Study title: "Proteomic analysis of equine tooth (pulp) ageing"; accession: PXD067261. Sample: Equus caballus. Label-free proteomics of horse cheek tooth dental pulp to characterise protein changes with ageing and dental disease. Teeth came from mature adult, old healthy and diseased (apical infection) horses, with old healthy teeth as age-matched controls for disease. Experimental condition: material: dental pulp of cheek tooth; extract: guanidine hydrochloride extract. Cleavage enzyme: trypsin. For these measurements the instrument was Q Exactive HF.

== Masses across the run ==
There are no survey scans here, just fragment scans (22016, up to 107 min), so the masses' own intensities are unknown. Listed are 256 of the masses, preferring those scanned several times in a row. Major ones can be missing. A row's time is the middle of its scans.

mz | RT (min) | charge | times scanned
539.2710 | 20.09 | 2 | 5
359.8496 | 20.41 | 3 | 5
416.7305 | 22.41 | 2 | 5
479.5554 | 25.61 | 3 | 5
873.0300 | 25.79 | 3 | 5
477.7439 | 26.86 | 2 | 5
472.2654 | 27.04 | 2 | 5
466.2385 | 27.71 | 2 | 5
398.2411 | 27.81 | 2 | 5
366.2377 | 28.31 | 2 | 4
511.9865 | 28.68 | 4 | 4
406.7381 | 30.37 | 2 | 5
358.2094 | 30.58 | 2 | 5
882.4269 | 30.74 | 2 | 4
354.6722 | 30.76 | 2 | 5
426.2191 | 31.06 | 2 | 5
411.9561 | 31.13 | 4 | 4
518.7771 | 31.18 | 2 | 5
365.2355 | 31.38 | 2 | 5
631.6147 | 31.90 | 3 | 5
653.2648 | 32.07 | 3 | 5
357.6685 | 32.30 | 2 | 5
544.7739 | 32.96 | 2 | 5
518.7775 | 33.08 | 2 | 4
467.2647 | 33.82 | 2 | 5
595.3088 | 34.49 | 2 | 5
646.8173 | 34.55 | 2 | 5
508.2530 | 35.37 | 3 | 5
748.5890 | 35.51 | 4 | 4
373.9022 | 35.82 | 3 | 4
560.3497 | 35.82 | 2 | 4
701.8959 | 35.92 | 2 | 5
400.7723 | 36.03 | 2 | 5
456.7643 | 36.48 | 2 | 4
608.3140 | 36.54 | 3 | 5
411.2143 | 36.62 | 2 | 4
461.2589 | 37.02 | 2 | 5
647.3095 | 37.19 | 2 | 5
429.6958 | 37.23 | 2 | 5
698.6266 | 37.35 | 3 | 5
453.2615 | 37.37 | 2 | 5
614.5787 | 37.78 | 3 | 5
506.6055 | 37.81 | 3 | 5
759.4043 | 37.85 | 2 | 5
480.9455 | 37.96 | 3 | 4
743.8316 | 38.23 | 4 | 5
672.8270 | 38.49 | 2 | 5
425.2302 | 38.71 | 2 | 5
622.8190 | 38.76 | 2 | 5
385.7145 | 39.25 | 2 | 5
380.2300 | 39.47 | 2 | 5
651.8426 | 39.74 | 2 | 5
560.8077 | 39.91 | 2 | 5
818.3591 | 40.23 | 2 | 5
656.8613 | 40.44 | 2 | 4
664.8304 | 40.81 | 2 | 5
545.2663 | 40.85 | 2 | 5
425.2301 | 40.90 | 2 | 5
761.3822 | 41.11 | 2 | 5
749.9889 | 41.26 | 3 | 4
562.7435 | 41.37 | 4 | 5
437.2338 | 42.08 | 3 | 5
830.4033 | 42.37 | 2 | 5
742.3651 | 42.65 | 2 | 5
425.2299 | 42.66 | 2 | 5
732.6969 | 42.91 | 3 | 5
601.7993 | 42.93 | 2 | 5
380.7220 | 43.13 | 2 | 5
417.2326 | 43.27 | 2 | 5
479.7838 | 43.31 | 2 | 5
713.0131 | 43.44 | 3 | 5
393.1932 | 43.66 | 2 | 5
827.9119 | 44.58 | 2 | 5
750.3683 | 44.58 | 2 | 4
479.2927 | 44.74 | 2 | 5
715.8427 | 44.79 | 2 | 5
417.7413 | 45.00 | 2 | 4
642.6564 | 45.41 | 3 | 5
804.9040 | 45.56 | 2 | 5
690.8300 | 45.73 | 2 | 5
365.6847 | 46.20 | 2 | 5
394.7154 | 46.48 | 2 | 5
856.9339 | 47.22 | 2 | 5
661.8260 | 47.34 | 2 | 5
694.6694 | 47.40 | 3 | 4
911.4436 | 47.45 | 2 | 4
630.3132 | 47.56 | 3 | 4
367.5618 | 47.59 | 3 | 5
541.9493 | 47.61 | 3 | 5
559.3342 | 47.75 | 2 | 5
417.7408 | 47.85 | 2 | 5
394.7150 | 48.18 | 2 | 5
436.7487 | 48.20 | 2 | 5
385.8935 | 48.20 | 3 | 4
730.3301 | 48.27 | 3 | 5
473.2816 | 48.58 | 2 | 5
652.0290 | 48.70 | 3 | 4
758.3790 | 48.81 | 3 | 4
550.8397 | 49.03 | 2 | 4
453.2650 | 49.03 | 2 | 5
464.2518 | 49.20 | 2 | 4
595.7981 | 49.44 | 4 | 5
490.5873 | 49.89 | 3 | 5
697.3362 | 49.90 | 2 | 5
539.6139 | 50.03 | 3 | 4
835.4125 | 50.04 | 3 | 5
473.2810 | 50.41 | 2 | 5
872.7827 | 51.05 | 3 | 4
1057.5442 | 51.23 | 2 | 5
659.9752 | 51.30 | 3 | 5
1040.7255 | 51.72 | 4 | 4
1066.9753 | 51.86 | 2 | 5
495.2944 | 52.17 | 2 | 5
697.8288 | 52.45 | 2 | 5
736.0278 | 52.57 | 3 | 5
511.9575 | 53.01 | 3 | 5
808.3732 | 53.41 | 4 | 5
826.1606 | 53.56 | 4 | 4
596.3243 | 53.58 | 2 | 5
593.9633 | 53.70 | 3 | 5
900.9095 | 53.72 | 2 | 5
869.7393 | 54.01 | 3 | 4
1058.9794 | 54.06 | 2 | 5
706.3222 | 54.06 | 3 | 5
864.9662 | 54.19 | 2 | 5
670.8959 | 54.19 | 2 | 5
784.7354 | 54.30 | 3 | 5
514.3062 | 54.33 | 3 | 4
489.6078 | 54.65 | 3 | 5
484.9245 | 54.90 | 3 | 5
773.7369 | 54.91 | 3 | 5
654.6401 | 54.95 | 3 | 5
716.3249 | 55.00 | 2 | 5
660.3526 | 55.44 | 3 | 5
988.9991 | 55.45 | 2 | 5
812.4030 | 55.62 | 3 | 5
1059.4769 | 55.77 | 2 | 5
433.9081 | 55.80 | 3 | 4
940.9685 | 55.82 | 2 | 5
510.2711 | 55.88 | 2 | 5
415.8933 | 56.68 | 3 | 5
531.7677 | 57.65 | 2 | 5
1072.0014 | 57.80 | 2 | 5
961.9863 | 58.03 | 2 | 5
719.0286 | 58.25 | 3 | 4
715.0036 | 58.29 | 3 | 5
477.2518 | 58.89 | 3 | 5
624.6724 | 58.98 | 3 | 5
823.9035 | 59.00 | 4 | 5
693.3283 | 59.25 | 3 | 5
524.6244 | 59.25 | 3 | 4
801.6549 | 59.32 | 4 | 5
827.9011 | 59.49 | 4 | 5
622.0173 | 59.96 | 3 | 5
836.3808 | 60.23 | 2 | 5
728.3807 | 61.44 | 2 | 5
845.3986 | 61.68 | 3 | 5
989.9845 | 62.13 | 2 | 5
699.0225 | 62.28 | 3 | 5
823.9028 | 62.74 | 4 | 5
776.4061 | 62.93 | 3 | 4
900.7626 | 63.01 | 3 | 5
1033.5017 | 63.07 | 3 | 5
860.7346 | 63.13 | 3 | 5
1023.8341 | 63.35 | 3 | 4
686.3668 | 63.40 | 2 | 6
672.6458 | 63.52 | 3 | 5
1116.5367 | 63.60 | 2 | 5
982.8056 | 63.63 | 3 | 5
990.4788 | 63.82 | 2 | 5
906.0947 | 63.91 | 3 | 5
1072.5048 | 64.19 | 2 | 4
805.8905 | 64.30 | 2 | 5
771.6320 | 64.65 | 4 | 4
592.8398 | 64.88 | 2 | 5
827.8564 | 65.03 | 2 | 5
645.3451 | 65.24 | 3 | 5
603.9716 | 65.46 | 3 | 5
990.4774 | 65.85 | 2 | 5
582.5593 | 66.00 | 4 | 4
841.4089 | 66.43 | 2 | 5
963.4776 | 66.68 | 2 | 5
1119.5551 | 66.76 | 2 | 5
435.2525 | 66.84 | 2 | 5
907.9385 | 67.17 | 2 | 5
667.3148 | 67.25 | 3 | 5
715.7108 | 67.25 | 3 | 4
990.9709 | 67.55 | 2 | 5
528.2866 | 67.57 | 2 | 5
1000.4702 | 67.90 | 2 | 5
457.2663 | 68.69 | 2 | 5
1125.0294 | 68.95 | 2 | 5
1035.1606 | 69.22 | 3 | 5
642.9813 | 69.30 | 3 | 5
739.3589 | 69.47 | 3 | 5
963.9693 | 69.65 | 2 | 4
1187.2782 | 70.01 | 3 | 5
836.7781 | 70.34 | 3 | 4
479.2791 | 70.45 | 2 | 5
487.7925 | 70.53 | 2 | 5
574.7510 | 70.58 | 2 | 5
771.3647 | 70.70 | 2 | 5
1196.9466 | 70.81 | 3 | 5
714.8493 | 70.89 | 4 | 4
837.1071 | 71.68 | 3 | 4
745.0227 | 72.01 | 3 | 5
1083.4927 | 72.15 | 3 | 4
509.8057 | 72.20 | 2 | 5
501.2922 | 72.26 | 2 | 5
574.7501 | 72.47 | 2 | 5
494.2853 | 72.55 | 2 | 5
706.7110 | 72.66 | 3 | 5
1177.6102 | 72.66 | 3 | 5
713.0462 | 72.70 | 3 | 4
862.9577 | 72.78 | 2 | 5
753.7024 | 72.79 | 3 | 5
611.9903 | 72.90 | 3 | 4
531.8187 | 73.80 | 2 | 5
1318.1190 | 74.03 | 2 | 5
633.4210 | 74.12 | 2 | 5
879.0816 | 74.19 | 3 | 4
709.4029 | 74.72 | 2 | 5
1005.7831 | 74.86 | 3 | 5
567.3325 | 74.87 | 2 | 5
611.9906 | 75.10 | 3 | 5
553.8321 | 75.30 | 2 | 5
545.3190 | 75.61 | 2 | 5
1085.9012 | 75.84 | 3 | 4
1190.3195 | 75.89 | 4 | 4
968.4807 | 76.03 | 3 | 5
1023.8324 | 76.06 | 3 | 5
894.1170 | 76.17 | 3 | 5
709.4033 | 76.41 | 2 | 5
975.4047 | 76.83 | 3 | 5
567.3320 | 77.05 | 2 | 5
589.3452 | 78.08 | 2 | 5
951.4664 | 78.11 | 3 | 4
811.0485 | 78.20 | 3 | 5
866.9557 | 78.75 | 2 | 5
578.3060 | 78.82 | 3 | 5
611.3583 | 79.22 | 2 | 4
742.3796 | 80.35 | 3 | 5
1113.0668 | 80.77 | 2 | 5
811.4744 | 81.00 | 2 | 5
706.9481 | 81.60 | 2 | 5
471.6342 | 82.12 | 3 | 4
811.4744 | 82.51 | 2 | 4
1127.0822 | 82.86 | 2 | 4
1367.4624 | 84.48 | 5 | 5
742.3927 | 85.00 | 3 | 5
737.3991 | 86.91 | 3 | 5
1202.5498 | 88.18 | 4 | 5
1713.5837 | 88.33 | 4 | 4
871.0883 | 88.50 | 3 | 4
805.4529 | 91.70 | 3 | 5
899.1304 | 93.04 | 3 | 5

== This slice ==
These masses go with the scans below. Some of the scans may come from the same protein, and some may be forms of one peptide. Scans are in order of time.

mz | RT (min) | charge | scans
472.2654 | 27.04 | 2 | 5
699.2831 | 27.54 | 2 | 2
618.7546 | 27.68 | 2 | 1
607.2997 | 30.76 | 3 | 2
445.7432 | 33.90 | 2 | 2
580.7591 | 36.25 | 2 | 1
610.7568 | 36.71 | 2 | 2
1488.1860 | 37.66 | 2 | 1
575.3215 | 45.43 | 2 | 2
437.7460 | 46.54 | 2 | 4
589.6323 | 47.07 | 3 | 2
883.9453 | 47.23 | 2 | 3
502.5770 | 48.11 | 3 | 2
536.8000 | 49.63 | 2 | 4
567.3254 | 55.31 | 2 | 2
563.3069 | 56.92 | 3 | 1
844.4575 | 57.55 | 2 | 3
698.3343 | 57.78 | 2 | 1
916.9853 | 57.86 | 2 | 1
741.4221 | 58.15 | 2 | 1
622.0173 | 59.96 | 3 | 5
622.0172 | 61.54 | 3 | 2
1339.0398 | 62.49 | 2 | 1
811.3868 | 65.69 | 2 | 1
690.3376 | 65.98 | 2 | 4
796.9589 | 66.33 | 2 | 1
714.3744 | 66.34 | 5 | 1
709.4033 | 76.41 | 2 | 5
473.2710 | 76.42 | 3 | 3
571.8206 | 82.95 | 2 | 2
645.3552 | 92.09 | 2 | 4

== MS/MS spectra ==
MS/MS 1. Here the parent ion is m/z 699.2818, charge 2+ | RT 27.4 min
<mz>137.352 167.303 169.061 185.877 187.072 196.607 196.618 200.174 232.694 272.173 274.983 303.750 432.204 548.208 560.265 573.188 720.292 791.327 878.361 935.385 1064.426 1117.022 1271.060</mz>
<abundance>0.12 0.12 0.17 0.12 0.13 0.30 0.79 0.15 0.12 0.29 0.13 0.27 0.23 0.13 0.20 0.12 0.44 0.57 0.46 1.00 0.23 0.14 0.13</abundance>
Assignment: EGFEGSAC[+57.0215]QC[+57.0215]PR [0.99]
What each peak is: 169.061 [b2-H2O], 187.072 [b2], 272.173 [y2], 432.204 [y3], 560.265 [y4], 720.292 [y5], 791.327 [y6], 878.361 [y7], 935.385 [y8], 1064.426 [y9]

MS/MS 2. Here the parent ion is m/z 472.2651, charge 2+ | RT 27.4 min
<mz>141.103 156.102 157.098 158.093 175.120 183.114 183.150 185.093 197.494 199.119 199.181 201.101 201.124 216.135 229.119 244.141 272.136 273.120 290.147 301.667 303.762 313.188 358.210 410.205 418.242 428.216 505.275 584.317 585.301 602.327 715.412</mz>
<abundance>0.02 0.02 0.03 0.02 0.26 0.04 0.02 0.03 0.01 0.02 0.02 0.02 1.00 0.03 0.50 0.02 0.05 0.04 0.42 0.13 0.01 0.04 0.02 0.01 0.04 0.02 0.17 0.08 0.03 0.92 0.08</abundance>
Assignment: DLLPSKDR [0.99]
What each peak is: 157.098 [PS-CO internal], 158.093 [y1-NH3], 175.120 [y1], 185.093 [PS internal], 201.124 [a2], 216.135 [SK internal], 229.119 [b2], 272.136 [y2-H2O], 273.120 [y2-NH3], 290.147 [y2], 301.667 [y5^2+], 313.188 [PSK internal], 358.210 [y6^2+], 418.242 [y3], 428.216 [PSKD internal], 505.275 [y4], 584.317 [y5-H2O], 585.301 [y5-NH3], 602.327 [y5], 715.412 [y6]

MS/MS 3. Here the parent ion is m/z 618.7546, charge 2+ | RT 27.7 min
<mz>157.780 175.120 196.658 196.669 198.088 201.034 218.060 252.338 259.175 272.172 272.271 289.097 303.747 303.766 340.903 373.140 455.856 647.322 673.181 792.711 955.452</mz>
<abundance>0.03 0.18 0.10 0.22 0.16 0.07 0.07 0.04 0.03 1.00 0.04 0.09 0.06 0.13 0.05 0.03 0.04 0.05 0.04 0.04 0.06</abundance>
Assignment: GC[+57.0215]AADDIM[+15.9949]DPR [0.99]
What each peak is: 175.120 [y1], 218.060 [b2], 272.172 [y2], 289.097 [b3], 647.322 [y5], 955.452 [y9-CH4SO]

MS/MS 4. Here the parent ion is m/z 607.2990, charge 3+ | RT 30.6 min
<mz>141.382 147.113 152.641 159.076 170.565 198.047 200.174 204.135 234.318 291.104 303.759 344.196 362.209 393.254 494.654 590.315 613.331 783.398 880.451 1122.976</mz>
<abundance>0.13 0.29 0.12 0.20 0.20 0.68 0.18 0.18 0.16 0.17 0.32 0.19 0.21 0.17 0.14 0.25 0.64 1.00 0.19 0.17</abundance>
Assignment: TGP[+15.9949]P[+15.9949]GPSGISGPP[+15.9949]GPP[+15.9949]GAAGK [0.15]; else TGPP[+15.9949]GP[+15.9949]SGISGPP[+15.9949]GPP[+15.9949]GAAGK [0.15]; else something unlisted [0.70]
What each peak is (top candidate): 147.113 [y1], 159.076 [b2], 204.135 [y2], 613.331 [y7], 783.398 [y9], 880.451 [y10]

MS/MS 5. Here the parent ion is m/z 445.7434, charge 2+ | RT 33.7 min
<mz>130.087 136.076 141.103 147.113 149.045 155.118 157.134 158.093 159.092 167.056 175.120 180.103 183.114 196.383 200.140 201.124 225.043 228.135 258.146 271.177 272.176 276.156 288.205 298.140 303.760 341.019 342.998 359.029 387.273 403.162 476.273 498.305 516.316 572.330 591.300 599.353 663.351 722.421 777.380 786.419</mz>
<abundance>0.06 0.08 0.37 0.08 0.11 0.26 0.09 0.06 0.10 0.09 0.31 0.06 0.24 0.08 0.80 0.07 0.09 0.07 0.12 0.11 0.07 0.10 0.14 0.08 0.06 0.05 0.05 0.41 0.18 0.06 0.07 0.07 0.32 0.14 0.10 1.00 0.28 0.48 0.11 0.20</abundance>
Assignment: NIM[+15.9949]EVLR [0.98]
What each peak is: 158.093 [y1-NH3], 175.120 [y1], 200.140 [a2], 228.135 [b2], 271.177 [y2-NH3], 288.205 [y2], 387.273 [y3], 498.305 [y4-H2O], 516.316 [y4], 599.353 [y5-CH4SO], 663.351 [y5]

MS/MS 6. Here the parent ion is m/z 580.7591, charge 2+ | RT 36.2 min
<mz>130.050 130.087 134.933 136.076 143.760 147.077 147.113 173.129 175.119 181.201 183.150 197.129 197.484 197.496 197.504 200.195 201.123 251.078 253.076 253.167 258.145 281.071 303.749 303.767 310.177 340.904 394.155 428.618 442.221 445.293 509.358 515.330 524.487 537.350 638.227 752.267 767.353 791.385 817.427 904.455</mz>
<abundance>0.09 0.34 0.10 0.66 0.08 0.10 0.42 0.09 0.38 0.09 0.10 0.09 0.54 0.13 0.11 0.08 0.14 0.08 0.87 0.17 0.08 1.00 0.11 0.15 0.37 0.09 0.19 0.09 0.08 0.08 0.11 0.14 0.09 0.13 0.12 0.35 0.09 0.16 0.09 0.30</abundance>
Assignment: C[+39.9949]HLEDNVYK [0.75]; else something unlisted [0.25]
What each peak is: 130.087 [y1-NH3], 136.076 [immonium Y], 147.113 [y1], 253.076 [a2], 281.071 [b2], 310.177 [y2], 394.155 [b3], 638.227 [b5], 752.267 [b6], 767.353 [y6]

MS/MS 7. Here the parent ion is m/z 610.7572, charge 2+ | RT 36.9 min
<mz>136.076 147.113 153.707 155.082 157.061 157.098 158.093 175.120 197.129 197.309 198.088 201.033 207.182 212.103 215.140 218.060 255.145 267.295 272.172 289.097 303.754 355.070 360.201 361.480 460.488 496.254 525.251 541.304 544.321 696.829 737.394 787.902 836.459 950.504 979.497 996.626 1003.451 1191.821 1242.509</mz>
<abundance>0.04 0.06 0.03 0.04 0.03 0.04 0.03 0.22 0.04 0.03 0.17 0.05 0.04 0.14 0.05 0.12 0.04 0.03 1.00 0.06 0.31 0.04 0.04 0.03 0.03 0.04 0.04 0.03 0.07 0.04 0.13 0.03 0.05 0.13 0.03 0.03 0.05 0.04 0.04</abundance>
Against scan 3, this peptide measures about 15.99 Da lighter. Shared peaks include that scan's b2, b3, y1 and y2.
Assignment: GC[+57.0215]AADDIMDPR [0.90]
What each peak is: 158.093 [y1-NH3], 175.120 [y1], 218.060 [b2], 255.145 [y2-NH3], 272.172 [y2], 289.097 [b3], 1003.451 [y9]

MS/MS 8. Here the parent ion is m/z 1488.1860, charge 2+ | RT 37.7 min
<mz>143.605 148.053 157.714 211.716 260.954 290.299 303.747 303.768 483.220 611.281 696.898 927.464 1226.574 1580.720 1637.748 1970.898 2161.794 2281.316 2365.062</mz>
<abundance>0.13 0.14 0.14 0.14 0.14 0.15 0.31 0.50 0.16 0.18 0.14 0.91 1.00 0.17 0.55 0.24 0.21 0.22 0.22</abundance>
Assignment: GPP[+15.9949]GASGAP[+15.9949]GPQGFQGPAGEP[+15.9949]GEP[+15.9949]GQTGPAGAR [0.30]; else something unlisted [0.70]
What each peak is: 483.220 [b6], 611.281 [b8], 927.464 [y10], 1226.574 [y13], 1580.720 [y17], 1637.748 [y18], 2365.062 [y25]

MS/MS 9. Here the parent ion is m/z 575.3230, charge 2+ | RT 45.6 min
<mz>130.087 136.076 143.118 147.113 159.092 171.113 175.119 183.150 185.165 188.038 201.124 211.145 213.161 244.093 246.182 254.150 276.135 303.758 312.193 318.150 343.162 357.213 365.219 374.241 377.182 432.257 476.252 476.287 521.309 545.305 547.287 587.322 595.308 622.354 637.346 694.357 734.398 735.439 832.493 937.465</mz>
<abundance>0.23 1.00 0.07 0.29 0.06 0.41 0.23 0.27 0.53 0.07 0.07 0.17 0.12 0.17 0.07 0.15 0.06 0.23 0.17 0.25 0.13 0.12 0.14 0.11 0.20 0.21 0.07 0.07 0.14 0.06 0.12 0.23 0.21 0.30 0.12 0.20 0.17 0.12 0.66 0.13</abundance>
Assignment: IGM[+15.9949]PITFQVK [0.99]
What each peak is: 130.087 [y1-NH3], 143.118 [a2], 147.113 [y1], 171.113 [b2], 246.182 [y2], 254.150 [b3-CH4SO], 312.193 [PIT internal], 318.150 [b3], 357.213 [y3-NH3], 374.241 [y3], 377.182 [TFQ internal], 476.252 [TFQV internal], 521.309 [y4], 587.322 [PITFQ internal], 622.354 [y5], 735.439 [y6], 832.493 [y7]

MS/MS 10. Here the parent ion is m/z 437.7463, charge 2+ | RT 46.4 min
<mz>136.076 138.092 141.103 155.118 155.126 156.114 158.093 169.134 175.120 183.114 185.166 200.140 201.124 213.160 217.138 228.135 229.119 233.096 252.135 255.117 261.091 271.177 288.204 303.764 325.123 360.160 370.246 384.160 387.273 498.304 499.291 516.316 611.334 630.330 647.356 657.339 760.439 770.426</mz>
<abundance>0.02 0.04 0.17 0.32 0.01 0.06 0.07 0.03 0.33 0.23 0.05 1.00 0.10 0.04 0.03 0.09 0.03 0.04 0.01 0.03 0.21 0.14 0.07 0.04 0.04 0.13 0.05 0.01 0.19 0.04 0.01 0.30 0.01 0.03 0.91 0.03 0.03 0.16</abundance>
Compared with scan 5, the neutral mass is about 15.99 Da lighter. Recurring here: that scan's b2, y1, y2, y3 and y4. Moved by the same mass: that scan's y5 to 647.356.
Assignment: NIMEVLR [0.98]
What each peak is: 158.093 [y1-NH3], 175.120 [y1], 185.166 [VL-CO internal], 200.140 [a2], 201.124 [EV-CO internal], 213.160 [VL internal], 228.135 [b2], 229.119 [EV internal], 233.096 [ME-CO internal], 261.091 [ME internal], 271.177 [y2-NH3], 288.204 [y2], 360.160 [MEV internal], 370.246 [y3-NH3], 387.273 [y3], 498.304 [y4-H2O], 499.291 [y4-NH3], 516.316 [y4], 630.330 [y5-NH3], 647.356 [y5], 760.439 [y6]

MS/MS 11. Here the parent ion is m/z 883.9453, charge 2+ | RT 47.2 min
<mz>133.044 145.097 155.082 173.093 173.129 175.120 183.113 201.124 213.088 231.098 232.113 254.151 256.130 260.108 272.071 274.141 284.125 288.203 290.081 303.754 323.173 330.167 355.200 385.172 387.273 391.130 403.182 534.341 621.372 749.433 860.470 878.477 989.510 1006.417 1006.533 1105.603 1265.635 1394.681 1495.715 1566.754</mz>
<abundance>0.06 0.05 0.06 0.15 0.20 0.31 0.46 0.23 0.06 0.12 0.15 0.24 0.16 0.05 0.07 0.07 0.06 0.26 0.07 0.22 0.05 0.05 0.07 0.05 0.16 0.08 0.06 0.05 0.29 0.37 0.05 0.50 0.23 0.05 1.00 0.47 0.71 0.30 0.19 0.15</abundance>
Assignment: VTATEC[+57.0215]VQEQSFVIR [0.99]
What each peak is: 133.044 [immonium C(cam)], 145.097 [TA-CO internal], 155.082 [TA-H2O internal], 173.093 [TA internal], 173.129 [a2], 175.120 [y1], 183.113 [b2-H2O], 201.124 [b2], 213.088 [TE-H2O internal], 231.098 [TE internal], 232.113 [C[+57.0215]V-CO internal], 254.151 [b3-H2O], 256.130 [TAT-H2O internal], 260.108 [C[+57.0215]V internal], 272.071 [EC[+57.0215]-H2O internal], 274.141 [TAT internal], 288.203 [y2], 290.081 [EC[+57.0215] internal], 355.200 [b4-H2O], 387.273 [y3], 391.130 [TEC[+57.0215] internal], 403.182 [TATE internal], 534.341 [y4], 621.372 [y5], 749.433 [y6], 860.470 [y7-H2O], 878.477 [y7], 989.510 [y8-NH3], 1006.533 [y8], 1105.603 [y9], 1265.635 [y10], 1394.681 [y11], 1495.715 [y12], 1566.754 [y13]

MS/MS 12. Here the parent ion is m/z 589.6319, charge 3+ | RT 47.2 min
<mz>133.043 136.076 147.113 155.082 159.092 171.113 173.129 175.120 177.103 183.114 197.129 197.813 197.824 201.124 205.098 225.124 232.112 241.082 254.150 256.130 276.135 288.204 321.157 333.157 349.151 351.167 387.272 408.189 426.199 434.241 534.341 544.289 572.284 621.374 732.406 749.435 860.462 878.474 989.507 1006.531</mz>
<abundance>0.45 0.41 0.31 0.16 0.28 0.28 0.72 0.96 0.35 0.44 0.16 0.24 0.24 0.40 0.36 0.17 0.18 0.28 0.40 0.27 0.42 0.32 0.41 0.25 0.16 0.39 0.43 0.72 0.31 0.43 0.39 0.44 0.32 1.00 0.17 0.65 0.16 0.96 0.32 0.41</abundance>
The same neutral mass as scan 11, in a different charge state and at about the same time. Shared peaks include scan 11's y1, y2, y3, y4, y5, y6, y7 and y8.
Assignment: VTATEC[+57.0215]VQEQSFVIR [0.99]
What each peak is: 133.043 [immonium C(cam)], 173.129 [a2], 175.120 [y1], 183.114 [b2-H2O], 201.124 [b2], 254.150 [b3-H2O], 288.204 [y2], 387.272 [y3], 534.341 [y4], 621.374 [y5], 732.406 [y6-NH3], 749.435 [y6], 860.462 [y7-H2O], 878.474 [y7], 989.507 [y8-NH3], 1006.531 [y8]

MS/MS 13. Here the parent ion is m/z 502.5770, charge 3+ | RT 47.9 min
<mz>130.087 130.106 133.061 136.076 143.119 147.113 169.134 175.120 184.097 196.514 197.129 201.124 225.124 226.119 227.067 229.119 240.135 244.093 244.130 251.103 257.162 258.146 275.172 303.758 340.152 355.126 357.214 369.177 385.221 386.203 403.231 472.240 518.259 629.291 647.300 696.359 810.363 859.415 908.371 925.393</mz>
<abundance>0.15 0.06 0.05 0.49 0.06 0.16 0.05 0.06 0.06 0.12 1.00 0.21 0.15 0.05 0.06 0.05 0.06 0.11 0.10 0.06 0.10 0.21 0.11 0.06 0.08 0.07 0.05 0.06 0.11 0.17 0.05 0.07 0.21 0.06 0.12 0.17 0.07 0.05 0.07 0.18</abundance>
Assignment: [-17.0265]-QIDLKDYEDQQK [0.99]
What each peak is: 130.087 [y1-NH3], 136.076 [immonium Y], 147.113 [y1], 197.129 [a2], 201.124 [ID-CO internal], 225.124 [b2], 229.119 [ID internal], 244.093 [DQ internal], 244.130 [KD internal], 257.162 [y2-H2O], 258.146 [y2-NH3], 275.172 [y2], 340.152 [b3], 357.214 [DLK internal], 385.221 [y3-H2O], 386.203 [y3-NH3], 403.231 [y3], 472.240 [DLKD internal], 518.259 [y4], 629.291 [y5-H2O], 647.300 [y5], 696.359 [b6], 810.363 [y6], 859.415 [b7], 908.371 [y7-NH3], 925.393 [y7]

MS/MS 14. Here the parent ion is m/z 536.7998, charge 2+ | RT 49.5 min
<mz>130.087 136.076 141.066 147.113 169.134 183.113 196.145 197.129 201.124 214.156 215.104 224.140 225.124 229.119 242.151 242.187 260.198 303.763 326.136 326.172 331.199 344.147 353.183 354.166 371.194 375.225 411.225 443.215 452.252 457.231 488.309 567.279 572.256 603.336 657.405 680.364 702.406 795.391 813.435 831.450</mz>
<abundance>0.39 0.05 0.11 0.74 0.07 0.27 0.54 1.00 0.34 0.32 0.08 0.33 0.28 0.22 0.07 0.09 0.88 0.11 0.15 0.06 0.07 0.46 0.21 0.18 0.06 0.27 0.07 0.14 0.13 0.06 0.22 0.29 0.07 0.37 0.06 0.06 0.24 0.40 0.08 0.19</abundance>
Assignment: QLEVDIDIK [0.99]
What each peak is: 130.087 [y1-NH3], 147.113 [y1], 201.124 [EV-CO internal], 214.156 [a2], 215.104 [VD internal], 224.140 [b2-H2O], 225.124 [b2-NH3], 229.119 [EV internal], 242.151 [b2], 242.187 [y2-H2O], 260.198 [y2], 326.136 [EVD-H2O internal], 344.147 [EVD internal], 353.183 [b3-H2O], 354.166 [b3-NH3], 371.194 [b3], 375.225 [y3], 443.215 [VDID internal], 452.252 [b4-H2O], 457.231 [LEVD internal], 488.309 [y4], 567.279 [b5-H2O], 603.336 [y5], 680.364 [b6-H2O], 702.406 [y6], 795.391 [b7-H2O], 813.435 [y7-H2O], 831.450 [y7]

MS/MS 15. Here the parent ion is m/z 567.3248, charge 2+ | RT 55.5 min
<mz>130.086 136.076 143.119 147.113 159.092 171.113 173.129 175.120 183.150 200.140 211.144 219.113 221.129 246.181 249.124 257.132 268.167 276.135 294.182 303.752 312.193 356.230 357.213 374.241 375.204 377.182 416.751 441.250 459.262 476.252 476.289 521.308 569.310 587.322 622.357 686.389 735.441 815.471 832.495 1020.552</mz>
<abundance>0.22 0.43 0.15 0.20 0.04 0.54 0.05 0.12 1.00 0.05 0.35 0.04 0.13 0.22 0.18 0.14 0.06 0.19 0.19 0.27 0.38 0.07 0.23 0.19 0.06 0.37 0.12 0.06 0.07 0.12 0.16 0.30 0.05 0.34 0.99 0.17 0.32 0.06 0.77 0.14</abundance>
Relative to scan 9, this peptide measures about 16.00 Da lighter. Shared peaks include scan 9's b2, y1, y2, y3, y4, y5, y6 and y7.
Assignment: IGMPITFQVK [0.99]
What each peak is: 130.086 [y1-NH3], 143.119 [a2], 147.113 [y1], 171.113 [b2], 183.150 [PI-CO internal], 211.144 [PI internal], 221.129 [TF-CO internal], 246.181 [y2], 249.124 [TF internal], 276.135 [FQ internal], 294.182 [PIT-H2O internal], 312.193 [PIT internal], 356.230 [y3-H2O], 357.213 [y3-NH3], 374.241 [y3], 375.204 [FQV internal], 377.182 [TFQ internal], 416.751 [y7^2+], 459.262 [PITF internal], 476.252 [TFQV internal], 521.308 [y4], 587.322 [PITFQ internal], 622.357 [y5], 686.389 [PITFQV internal], 735.441 [y6], 815.471 [y7-NH3], 832.495 [y7], 1020.552 [y9]

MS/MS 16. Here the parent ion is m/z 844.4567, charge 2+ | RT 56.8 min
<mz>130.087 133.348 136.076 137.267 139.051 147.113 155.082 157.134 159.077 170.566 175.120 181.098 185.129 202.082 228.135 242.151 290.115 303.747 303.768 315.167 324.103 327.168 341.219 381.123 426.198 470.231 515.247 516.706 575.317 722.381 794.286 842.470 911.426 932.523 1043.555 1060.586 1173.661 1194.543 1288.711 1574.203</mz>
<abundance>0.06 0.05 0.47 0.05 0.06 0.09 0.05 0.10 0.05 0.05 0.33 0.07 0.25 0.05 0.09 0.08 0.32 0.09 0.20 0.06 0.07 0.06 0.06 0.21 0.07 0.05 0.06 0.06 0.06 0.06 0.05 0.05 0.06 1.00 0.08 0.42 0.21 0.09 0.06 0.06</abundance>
Assignment: LAESNIQPIFAVTER [0.99]
What each peak is: 157.134 [a2], 175.120 [y1], 185.129 [b2], 202.082 [SN internal], 228.135 [NI internal], 242.151 [IQ internal], 315.167 [SNI internal], 515.247 [b5], 575.317 [y5], 722.381 [y6], 932.523 [y8], 1043.555 [y9-NH3], 1060.586 [y9], 1173.661 [y10]

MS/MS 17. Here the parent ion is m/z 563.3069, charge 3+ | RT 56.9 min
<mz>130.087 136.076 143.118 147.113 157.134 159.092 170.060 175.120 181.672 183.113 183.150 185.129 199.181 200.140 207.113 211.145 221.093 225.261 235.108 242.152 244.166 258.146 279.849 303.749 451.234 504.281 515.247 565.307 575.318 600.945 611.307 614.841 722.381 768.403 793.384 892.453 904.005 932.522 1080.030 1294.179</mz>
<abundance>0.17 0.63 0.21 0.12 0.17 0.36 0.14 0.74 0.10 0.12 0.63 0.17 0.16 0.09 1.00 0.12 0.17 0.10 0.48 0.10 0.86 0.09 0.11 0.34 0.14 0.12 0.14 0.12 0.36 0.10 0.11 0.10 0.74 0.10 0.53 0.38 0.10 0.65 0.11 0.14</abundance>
Same neutral mass as scan 16, at another charge and at about the same time. The peaks in common include that scan's b2, b5, y1, y5, y6 and y8.
Assignment: LAESNIQPIFAVTER [0.99]
What each peak is: 157.134 [a2], 175.120 [y1], 185.129 [b2], 504.281 [y4], 515.247 [b5], 575.318 [y5], 611.307 [b6-NH3], 722.381 [y6], 932.522 [y8]

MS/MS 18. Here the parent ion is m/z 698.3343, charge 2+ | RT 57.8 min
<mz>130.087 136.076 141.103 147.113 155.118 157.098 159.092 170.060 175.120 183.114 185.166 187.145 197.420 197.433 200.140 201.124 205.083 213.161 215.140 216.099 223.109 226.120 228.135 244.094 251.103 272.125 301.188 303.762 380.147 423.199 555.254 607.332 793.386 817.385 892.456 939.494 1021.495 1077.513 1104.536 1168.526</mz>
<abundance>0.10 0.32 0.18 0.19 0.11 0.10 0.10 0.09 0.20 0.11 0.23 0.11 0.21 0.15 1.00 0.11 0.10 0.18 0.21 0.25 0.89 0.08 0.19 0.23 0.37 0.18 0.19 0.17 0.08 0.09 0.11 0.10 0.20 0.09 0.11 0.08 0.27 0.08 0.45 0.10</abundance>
Compared with scan 5, the neutral mass is about 505.18 Da heavier. Shared peaks include that scan's b2. Shifted by that mass: scan 5's y2 to 793.386 (y7 here), y3 to 892.456 (y8 here), y4 to 1021.495 (y9 here), y5 to 1168.526 (y10 here).
Assignment: NIM[+15.9949]EVLRGDFAD [0.80]; else something unlisted [0.20]
What each peak is: 200.140 [a2], 205.083 [y2], 228.135 [b2], 793.386 [y7], 892.456 [y8], 1021.495 [y9], 1104.536 [y10-CH4SO], 1168.526 [y10]

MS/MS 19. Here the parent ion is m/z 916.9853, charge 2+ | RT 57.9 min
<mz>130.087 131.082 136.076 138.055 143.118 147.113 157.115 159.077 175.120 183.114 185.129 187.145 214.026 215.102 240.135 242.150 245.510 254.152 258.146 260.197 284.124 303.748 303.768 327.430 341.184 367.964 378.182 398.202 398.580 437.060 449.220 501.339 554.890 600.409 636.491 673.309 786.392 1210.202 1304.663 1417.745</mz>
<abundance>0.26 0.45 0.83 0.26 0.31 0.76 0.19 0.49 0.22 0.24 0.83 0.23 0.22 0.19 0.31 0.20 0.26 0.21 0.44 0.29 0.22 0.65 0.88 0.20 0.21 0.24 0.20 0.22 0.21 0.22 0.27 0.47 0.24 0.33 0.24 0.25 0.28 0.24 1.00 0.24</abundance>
Assignment: SAVGTLSDDSSNVVQLIK [0.90]
What each peak is: 130.087 [y1-NH3], 131.082 [a2], 147.113 [y1], 159.077 [b2], 240.135 [b3-H2O], 258.146 [b3], 260.197 [y2], 398.202 [b5-H2O], 501.339 [y4], 600.409 [y5], 1304.663 [y12], 1417.745 [y13]

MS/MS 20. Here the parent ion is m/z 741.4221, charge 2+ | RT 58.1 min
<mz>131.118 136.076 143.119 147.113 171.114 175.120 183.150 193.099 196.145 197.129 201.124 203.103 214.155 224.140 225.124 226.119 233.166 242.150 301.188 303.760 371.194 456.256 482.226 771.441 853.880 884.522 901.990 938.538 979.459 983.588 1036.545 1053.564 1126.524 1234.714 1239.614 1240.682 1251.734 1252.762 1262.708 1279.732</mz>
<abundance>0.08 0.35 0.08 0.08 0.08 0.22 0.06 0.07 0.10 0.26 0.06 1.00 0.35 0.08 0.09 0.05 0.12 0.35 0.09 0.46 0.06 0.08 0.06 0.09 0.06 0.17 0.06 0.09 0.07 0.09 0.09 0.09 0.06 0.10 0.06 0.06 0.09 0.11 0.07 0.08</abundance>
Assignment: QLEQVIARDLLPS [0.99]
What each peak is: 203.103 [y2], 214.155 [a2], 224.140 [b2-H2O], 225.124 [b2-NH3], 242.150 [b2], 371.194 [b3], 456.256 [IARD internal], 482.226 [b4-NH3], 771.441 [y7], 884.522 [y8], 938.538 [b8], 983.588 [y9], 1036.545 [b9-NH3], 1053.564 [b9], 1240.682 [y11], 1251.734 [a11], 1262.708 [b11-NH3], 1279.732 [b11]

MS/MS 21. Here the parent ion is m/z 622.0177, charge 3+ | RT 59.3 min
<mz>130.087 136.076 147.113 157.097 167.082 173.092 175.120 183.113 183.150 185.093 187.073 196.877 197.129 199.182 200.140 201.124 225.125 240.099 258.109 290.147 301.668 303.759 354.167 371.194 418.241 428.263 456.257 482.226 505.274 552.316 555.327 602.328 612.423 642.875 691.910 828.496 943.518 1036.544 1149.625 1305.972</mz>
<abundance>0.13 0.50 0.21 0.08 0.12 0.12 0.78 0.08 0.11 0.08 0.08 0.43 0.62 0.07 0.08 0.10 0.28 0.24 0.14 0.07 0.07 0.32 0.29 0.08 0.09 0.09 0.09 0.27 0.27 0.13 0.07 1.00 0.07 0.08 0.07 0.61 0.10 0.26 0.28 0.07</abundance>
Compared with scan 2, the neutral mass is about 920.52 Da heavier. Shared peaks include scan 2's y1, y2, y3, y4, y5 and y5^2+. Shifted by that mass: scan 2's b2 to 1149.625 (b10 here).
Assignment: [-17.0265]-QLEQVIARDLLPSKDR [0.99]
What each peak is: 157.097 [PS-CO internal], 167.082 [PS-H2O internal], 175.120 [y1], 185.093 [PS internal], 197.129 [a2], 225.125 [b2], 240.099 [EQ-H2O internal], 258.109 [EQ internal], 290.147 [y2], 301.668 [y5^2+], 354.167 [b3], 371.194 [LEQ internal], 418.241 [y3], 456.257 [IARD internal], 482.226 [b4], 505.274 [y4], 602.328 [y5], 691.910 [y12^2+], 828.496 [y7], 943.518 [y8], 1036.544 [b9], 1149.625 [b10]

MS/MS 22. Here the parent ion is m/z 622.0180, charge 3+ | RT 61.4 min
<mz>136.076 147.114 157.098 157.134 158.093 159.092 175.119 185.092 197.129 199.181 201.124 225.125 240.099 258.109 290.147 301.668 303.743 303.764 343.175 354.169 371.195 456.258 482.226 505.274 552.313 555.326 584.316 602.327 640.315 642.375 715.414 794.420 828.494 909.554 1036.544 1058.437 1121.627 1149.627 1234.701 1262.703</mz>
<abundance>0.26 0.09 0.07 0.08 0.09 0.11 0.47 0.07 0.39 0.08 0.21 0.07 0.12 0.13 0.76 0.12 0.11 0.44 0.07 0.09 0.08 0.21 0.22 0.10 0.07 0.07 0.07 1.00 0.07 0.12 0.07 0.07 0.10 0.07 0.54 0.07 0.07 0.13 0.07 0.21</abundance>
The same precursor as scan 21, but 2 min later. The peaks in common include scan 21's b9, b10, y1, y2, y4, y5, y5^2+ and y7.
Assignment: [-17.0265]-QLEQVIARDLLPSKDR [0.99]
What each peak is: 157.098 [PS-CO internal], 158.093 [y1-NH3], 175.119 [y1], 185.092 [PS internal], 197.129 [a2], 225.125 [b2], 240.099 [EQ-H2O internal], 258.109 [EQ internal], 290.147 [y2], 301.668 [y5^2+], 343.175 [ARD internal], 354.169 [b3], 371.195 [LEQ internal], 456.258 [IARD internal], 482.226 [b4], 505.274 [y4], 584.316 [y5-H2O], 602.327 [y5], 642.375 [y11^2+], 715.414 [y6], 828.494 [y7], 1036.544 [b9], 1121.627 [a10], 1149.627 [b10], 1262.703 [b11]

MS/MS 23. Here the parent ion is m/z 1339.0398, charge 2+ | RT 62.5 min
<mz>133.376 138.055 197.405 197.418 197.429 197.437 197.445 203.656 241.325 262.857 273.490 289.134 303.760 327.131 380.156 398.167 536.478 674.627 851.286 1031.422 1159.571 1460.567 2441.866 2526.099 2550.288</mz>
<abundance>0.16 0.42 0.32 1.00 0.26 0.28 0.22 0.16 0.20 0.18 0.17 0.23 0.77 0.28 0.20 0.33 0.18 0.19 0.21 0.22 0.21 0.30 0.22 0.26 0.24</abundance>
Assignment: [-17.0265]-QQSAC[+57.0215]KETDWPFC[+57.0215]SDEDWNYK [0.60]; else something unlisted [0.40]
What each peak is: 327.131 [b3], 380.156 [b4-H2O], 398.167 [b4], 1031.422 [b9], 1460.567 [y11]

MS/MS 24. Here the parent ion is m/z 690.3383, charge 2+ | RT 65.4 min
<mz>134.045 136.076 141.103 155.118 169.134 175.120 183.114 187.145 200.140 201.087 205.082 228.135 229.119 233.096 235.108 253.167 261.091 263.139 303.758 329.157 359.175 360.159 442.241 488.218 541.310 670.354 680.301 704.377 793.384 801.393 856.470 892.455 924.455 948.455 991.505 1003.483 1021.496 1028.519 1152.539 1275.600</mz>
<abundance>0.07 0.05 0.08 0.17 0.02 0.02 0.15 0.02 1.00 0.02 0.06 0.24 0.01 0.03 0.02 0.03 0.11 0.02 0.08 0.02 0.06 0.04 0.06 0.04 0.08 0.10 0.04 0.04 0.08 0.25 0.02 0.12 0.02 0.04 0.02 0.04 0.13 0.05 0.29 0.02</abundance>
Against scan 10, this peptide measures about 505.18 Da heavier. Recurring here: that scan's b2. Shifted by that mass: scan 10's y1 to 680.301 (y6 here), y2 to 793.384 (y7 here), y3 to 892.455 (y8 here), y4 to 1021.496 (y9 here), y5 to 1152.539 (y10 here).
Assignment: NIMEVLRGDFAD [0.99]
What each peak is: 134.045 [y1], 200.140 [a2], 205.082 [y2], 228.135 [b2], 229.119 [EV internal], 233.096 [ME-CO internal], 261.091 [ME internal], 329.157 [RGD internal], 359.175 [b3], 360.159 [MEV internal], 442.241 [LRGD internal], 488.218 [b4], 680.301 [y6], 793.384 [y7], 856.470 [b7], 892.455 [y8], 1003.483 [y9-H2O], 1021.496 [y9], 1028.519 [b9], 1152.539 [y10]

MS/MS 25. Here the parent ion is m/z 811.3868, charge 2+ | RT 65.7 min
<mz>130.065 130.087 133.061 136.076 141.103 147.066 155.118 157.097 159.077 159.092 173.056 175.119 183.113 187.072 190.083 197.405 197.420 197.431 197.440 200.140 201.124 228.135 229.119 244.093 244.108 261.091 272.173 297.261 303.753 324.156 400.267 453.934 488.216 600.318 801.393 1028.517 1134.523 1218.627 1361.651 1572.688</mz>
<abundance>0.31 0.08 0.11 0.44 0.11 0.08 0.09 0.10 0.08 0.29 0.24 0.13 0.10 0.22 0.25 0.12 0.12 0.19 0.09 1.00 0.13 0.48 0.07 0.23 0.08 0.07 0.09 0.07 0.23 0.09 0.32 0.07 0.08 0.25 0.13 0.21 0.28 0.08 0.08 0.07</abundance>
Relative to scan 24, this peptide measures about 242.10 Da heavier. The peaks in common include that scan's b2, b4 and b9.
Assignment: NIMEVLRGDFADAGN [0.90]
What each peak is: 133.061 [y1], 173.056 [y2-NH3], 190.083 [y2], 200.140 [a2], 228.135 [b2], 244.093 [y3-NH3], 488.216 [b4], 1028.517 [b9], 1361.651 [b12]

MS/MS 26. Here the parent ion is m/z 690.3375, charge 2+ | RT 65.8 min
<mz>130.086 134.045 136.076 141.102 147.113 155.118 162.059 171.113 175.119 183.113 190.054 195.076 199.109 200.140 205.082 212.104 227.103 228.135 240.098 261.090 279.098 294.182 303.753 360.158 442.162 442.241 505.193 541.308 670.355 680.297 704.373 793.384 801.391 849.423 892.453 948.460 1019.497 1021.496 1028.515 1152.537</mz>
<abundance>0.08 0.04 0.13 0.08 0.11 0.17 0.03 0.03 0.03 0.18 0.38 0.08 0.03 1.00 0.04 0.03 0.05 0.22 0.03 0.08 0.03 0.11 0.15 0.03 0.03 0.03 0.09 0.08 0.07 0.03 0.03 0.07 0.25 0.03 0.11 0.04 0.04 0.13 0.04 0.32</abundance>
The same precursor as scan 24 and at about the same time. Shared peaks include scan 24's b9, y1, y2, y6, y7, y8, y9 and y10.
Assignment: NIMEVLRGDFAD [0.99]
What each peak is: 134.045 [y1], 200.140 [a2], 205.082 [y2], 228.135 [b2], 261.090 [ME internal], 360.158 [MEV internal], 442.241 [LRGD internal], 680.297 [y6], 793.384 [y7], 892.453 [y8], 1021.496 [y9], 1028.515 [b9], 1152.537 [y10]

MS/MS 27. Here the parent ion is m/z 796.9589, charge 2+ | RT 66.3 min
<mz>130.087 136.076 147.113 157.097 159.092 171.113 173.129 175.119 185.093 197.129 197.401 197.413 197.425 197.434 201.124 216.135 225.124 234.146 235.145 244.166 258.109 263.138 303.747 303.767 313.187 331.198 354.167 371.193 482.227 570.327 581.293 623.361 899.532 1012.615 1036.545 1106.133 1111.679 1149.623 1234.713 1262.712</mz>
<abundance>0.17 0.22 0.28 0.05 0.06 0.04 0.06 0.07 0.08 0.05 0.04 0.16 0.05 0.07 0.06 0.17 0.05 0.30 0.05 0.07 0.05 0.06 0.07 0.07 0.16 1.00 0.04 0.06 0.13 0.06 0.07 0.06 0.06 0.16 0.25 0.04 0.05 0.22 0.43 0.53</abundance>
Against scan 21, the neutral mass is about 271.13 Da lighter. Recurring here: scan 21's b2, b3, b4, b9 and b10. Moved by the same mass: that scan's y3 to 147.113 (y1 here), y4 to 234.146 (y2 here), y5 to 331.198 (y3 here).
Assignment: [-17.0265]-QLEQVIARDLLPSK [0.99]
What each peak is: 130.087 [y1-NH3], 147.113 [y1], 157.097 [PS-CO internal], 185.093 [PS internal], 197.129 [a2], 216.135 [y2-H2O], 225.124 [b2], 234.146 [y2], 258.109 [EQ internal], 313.187 [y3-H2O], 331.198 [y3], 354.167 [b3], 371.193 [LEQ internal], 482.227 [b4], 581.293 [b5], 899.532 [y8], 1012.615 [y9], 1036.545 [b9], 1111.679 [y10], 1149.623 [b10], 1234.713 [a11], 1262.712 [b11]

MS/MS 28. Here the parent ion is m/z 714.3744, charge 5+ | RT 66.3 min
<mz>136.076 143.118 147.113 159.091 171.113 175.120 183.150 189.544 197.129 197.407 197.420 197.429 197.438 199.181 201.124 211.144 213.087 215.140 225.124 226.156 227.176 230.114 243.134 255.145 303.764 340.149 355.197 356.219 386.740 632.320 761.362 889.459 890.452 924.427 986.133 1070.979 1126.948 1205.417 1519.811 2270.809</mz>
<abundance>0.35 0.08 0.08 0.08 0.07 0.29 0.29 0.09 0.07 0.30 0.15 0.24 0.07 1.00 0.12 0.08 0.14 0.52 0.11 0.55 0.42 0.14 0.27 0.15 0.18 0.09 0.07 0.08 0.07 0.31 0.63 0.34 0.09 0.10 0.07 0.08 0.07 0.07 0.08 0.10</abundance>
Assignment: no confident match

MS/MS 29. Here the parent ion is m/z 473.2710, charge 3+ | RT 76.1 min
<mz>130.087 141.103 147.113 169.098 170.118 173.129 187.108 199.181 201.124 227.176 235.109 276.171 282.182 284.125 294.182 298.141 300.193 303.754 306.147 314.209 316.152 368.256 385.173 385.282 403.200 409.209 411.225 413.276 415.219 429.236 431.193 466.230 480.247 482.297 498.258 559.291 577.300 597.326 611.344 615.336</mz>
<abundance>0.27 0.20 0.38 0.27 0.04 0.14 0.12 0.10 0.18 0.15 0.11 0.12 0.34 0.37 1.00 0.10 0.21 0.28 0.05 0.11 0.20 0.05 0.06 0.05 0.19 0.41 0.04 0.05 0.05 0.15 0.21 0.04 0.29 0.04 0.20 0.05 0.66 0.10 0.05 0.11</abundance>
Assignment: VSLLSDLLPADFK [0.99]
What each peak is: 130.087 [y1-NH3], 147.113 [y1], 169.098 [b2-H2O], 173.129 [SL-CO internal], 187.108 [b2], 199.181 [LL-CO internal], 201.124 [SL internal], 227.176 [LL internal], 276.171 [y2-H2O], 282.182 [b3-H2O], 284.125 [PAD internal], 294.182 [y2], 298.141 [LSD-H2O internal], 300.193 [b3], 314.209 [SLL internal], 316.152 [LSD internal], 385.282 [a4], 409.209 [y3], 413.276 [b4], 429.236 [LLSD internal], 431.193 [PADF internal], 480.247 [y4], 482.297 [b5-H2O], 559.291 [y5-H2O], 577.300 [y5], 597.326 [b6-H2O], 615.336 [b6]

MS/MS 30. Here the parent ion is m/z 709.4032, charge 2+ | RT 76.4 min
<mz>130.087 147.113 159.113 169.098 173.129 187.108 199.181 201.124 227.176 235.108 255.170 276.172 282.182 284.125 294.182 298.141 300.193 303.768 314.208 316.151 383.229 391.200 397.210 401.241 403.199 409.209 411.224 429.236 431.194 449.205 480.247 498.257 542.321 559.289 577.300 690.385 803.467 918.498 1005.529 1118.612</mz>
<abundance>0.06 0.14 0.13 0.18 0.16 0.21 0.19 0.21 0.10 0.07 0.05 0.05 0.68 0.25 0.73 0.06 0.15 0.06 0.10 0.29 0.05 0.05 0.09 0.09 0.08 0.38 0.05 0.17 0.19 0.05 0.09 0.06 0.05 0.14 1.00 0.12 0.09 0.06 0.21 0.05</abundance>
The same neutral mass as scan 29, in a different charge state and at about the same time. The peaks in common include that scan's b2, b3, y1, y2, y3, y4 and y5.
Assignment: VSLLSDLLPADFK [0.99]
What each peak is: 130.087 [y1-NH3], 147.113 [y1], 159.113 [a2], 169.098 [b2-H2O], 173.129 [SL-CO internal], 187.108 [b2], 199.181 [LL-CO internal], 201.124 [SL internal], 227.176 [LL internal], 276.172 [y2-H2O], 282.182 [b3-H2O], 284.125 [PAD internal], 294.182 [y2], 298.141 [LSD-H2O internal], 300.193 [b3], 314.208 [SLL internal], 316.151 [LSD internal], 391.200 [y3-H2O], 397.210 [LPAD internal], 401.241 [SLLS internal], 409.209 [y3], 429.236 [LLSD internal], 431.194 [PADF internal], 480.247 [y4], 559.289 [y5-H2O], 577.300 [y5], 690.385 [y6], 803.467 [y7], 918.498 [y8], 1005.529 [y9], 1118.612 [y10]

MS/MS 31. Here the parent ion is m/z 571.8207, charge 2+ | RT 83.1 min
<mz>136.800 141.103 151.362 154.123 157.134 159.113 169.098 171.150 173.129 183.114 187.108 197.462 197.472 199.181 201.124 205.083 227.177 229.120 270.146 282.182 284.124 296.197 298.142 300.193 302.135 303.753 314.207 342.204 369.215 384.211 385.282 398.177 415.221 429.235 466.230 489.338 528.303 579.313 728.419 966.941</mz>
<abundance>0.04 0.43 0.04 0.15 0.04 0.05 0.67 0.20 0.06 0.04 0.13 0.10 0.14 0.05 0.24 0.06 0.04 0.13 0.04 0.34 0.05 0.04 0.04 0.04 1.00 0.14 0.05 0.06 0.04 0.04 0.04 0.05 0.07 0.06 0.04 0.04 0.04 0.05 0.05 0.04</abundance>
Against scan 29, the neutral mass is about 275.16 Da lighter. Shared peaks include that scan's b2 and b3. Moved by the same mass: scan 29's y4 to 205.083 (y2 here), y5 to 302.135 (y3 here).
Assignment: VSLLSDLLPAD [0.99]
What each peak is: 159.113 [a2], 169.098 [b2-H2O], 173.129 [SL-CO internal], 183.114 [SL-H2O internal], 187.108 [b2], 199.181 [LL-CO internal], 201.124 [SL internal], 205.083 [y2], 227.177 [LL internal], 229.120 [DL internal], 282.182 [b3-H2O], 284.124 [y3-H2O], 296.197 [SLL-H2O internal], 300.193 [b3], 302.135 [y3], 314.207 [SLL internal], 342.204 [DLL internal], 415.221 [y4], 429.235 [LLSD internal], 528.303 [y5], 728.419 [b7]

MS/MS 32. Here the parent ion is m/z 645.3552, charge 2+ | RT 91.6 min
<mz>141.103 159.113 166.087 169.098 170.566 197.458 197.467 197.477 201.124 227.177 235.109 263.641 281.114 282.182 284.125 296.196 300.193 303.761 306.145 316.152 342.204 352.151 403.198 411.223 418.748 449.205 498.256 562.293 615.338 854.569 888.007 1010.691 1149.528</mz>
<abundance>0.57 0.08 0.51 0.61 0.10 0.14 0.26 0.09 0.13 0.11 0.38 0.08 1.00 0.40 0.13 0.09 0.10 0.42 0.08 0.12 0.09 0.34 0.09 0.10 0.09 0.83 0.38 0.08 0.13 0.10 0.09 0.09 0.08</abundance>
Compared with scan 29, this peptide measures about 128.10 Da lighter. Shared peaks include that scan's b3 and b6. Moved by the same mass: that scan's y2 to 166.087 (y1 here), y3 to 281.114 (y2 here), y4 to 352.151 (y3 here), y5 to 449.205 (y4 here).
Assignment: VSLLSDLLPADF [0.99]
What each peak is: 159.113 [a2], 166.087 [y1], 169.098 [b2-H2O], 201.124 [SL internal], 227.177 [LL internal], 281.114 [y2], 282.182 [b3-H2O], 284.125 [PAD internal], 300.193 [b3], 316.152 [LSD internal], 342.204 [DLL internal], 352.151 [y3], 449.205 [y4], 562.293 [y5], 615.338 [b6]

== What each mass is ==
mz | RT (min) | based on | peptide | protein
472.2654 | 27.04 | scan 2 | DLLPSKDR | FGA
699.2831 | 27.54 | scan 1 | EGFEGSAC[+57.0215]QC[+57.0215]PR | ITGB2
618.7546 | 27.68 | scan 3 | GC[+57.0215]AADDIM[+15.9949]DPR | ITGB2
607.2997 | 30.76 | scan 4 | TGP[+15.9949]P[+15.9949]GPSGISGPP[+15.9949]GPP[+15.9949]GAAGK (only a guess) | COL1A2, if the peptide is right
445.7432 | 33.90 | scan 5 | NIM[+15.9949]EVLR | FGA
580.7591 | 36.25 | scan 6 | C[+39.9949]HLEDNVYK (uncertain) | ITGB2, if the peptide is right
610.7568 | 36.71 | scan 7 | GC[+57.0215]AADDIMDPR | ITGB2
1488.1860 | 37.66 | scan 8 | GPP[+15.9949]GASGAP[+15.9949]GPQGFQGPAGEP[+15.9949]GEP[+15.9949]GQTGPAGAR (only a guess) | COL1A2, if the peptide is right
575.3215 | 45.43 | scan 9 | IGM[+15.9949]PITFQVK | ITGB2
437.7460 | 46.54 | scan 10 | NIMEVLR | FGA
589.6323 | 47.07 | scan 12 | VTATEC[+57.0215]VQEQSFVIR | ITGB2
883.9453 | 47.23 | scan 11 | VTATEC[+57.0215]VQEQSFVIR | ITGB2
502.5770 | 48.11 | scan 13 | [-17.0265]-QIDLKDYEDQQK | FGA
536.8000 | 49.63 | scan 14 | QLEVDIDIK | FGA
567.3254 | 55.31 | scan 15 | IGMPITFQVK | ITGB2
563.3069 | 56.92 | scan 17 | LAESNIQPIFAVTER | ITGB2
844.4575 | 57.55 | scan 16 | LAESNIQPIFAVTER | ITGB2
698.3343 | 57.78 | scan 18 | NIM[+15.9949]EVLRGDFAD (uncertain) | FGA, if the peptide is right
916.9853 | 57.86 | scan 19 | SAVGTLSDDSSNVVQLIK | ITGB2
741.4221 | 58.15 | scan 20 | QLEQVIARDLLPS | FGA
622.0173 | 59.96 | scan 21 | [-17.0265]-QLEQVIARDLLPSKDR | FGA
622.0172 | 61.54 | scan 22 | [-17.0265]-QLEQVIARDLLPSKDR | FGA
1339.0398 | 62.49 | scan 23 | [-17.0265]-QQSAC[+57.0215]KETDWPFC[+57.0215]SDEDWNYK (uncertain) | FGA, if the peptide is right
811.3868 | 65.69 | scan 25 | NIMEVLRGDFADAGN | FGA
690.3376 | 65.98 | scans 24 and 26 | NIMEVLRGDFAD | FGA
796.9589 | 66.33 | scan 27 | [-17.0265]-QLEQVIARDLLPSK | FGA
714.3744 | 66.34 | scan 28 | unknown | -
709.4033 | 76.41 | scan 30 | VSLLSDLLPADFK | FGA
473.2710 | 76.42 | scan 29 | VSLLSDLLPADFK | FGA
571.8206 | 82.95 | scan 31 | VSLLSDLLPAD | FGA
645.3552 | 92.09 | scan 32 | VSLLSDLLPADF | FGA

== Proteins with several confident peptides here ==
- Scans 1, 3, 7, 9, 11, 12, 15, 16, 17 and 19: 6 peptides of Integrin beta (ITGB2, A0A5F5PT22). These scans cover residues 173-183, 412-426, 441-458, 506-530 and 667-678 of its 871 residues. Scan 6 may belong here too.
- Scans 2, 5, 10, 13, 14, 20, 21, 22, 24, 25, 26, 27, 29, 30, 31 and 32: 12 peptides of Fibrinogen alpha chain (FGA, A0A3Q2HTG2). These scans cover residues 105-119, 165-173, 188-215 and 223-235 of its 733 residues. Scans 18 and 23 may belong here too.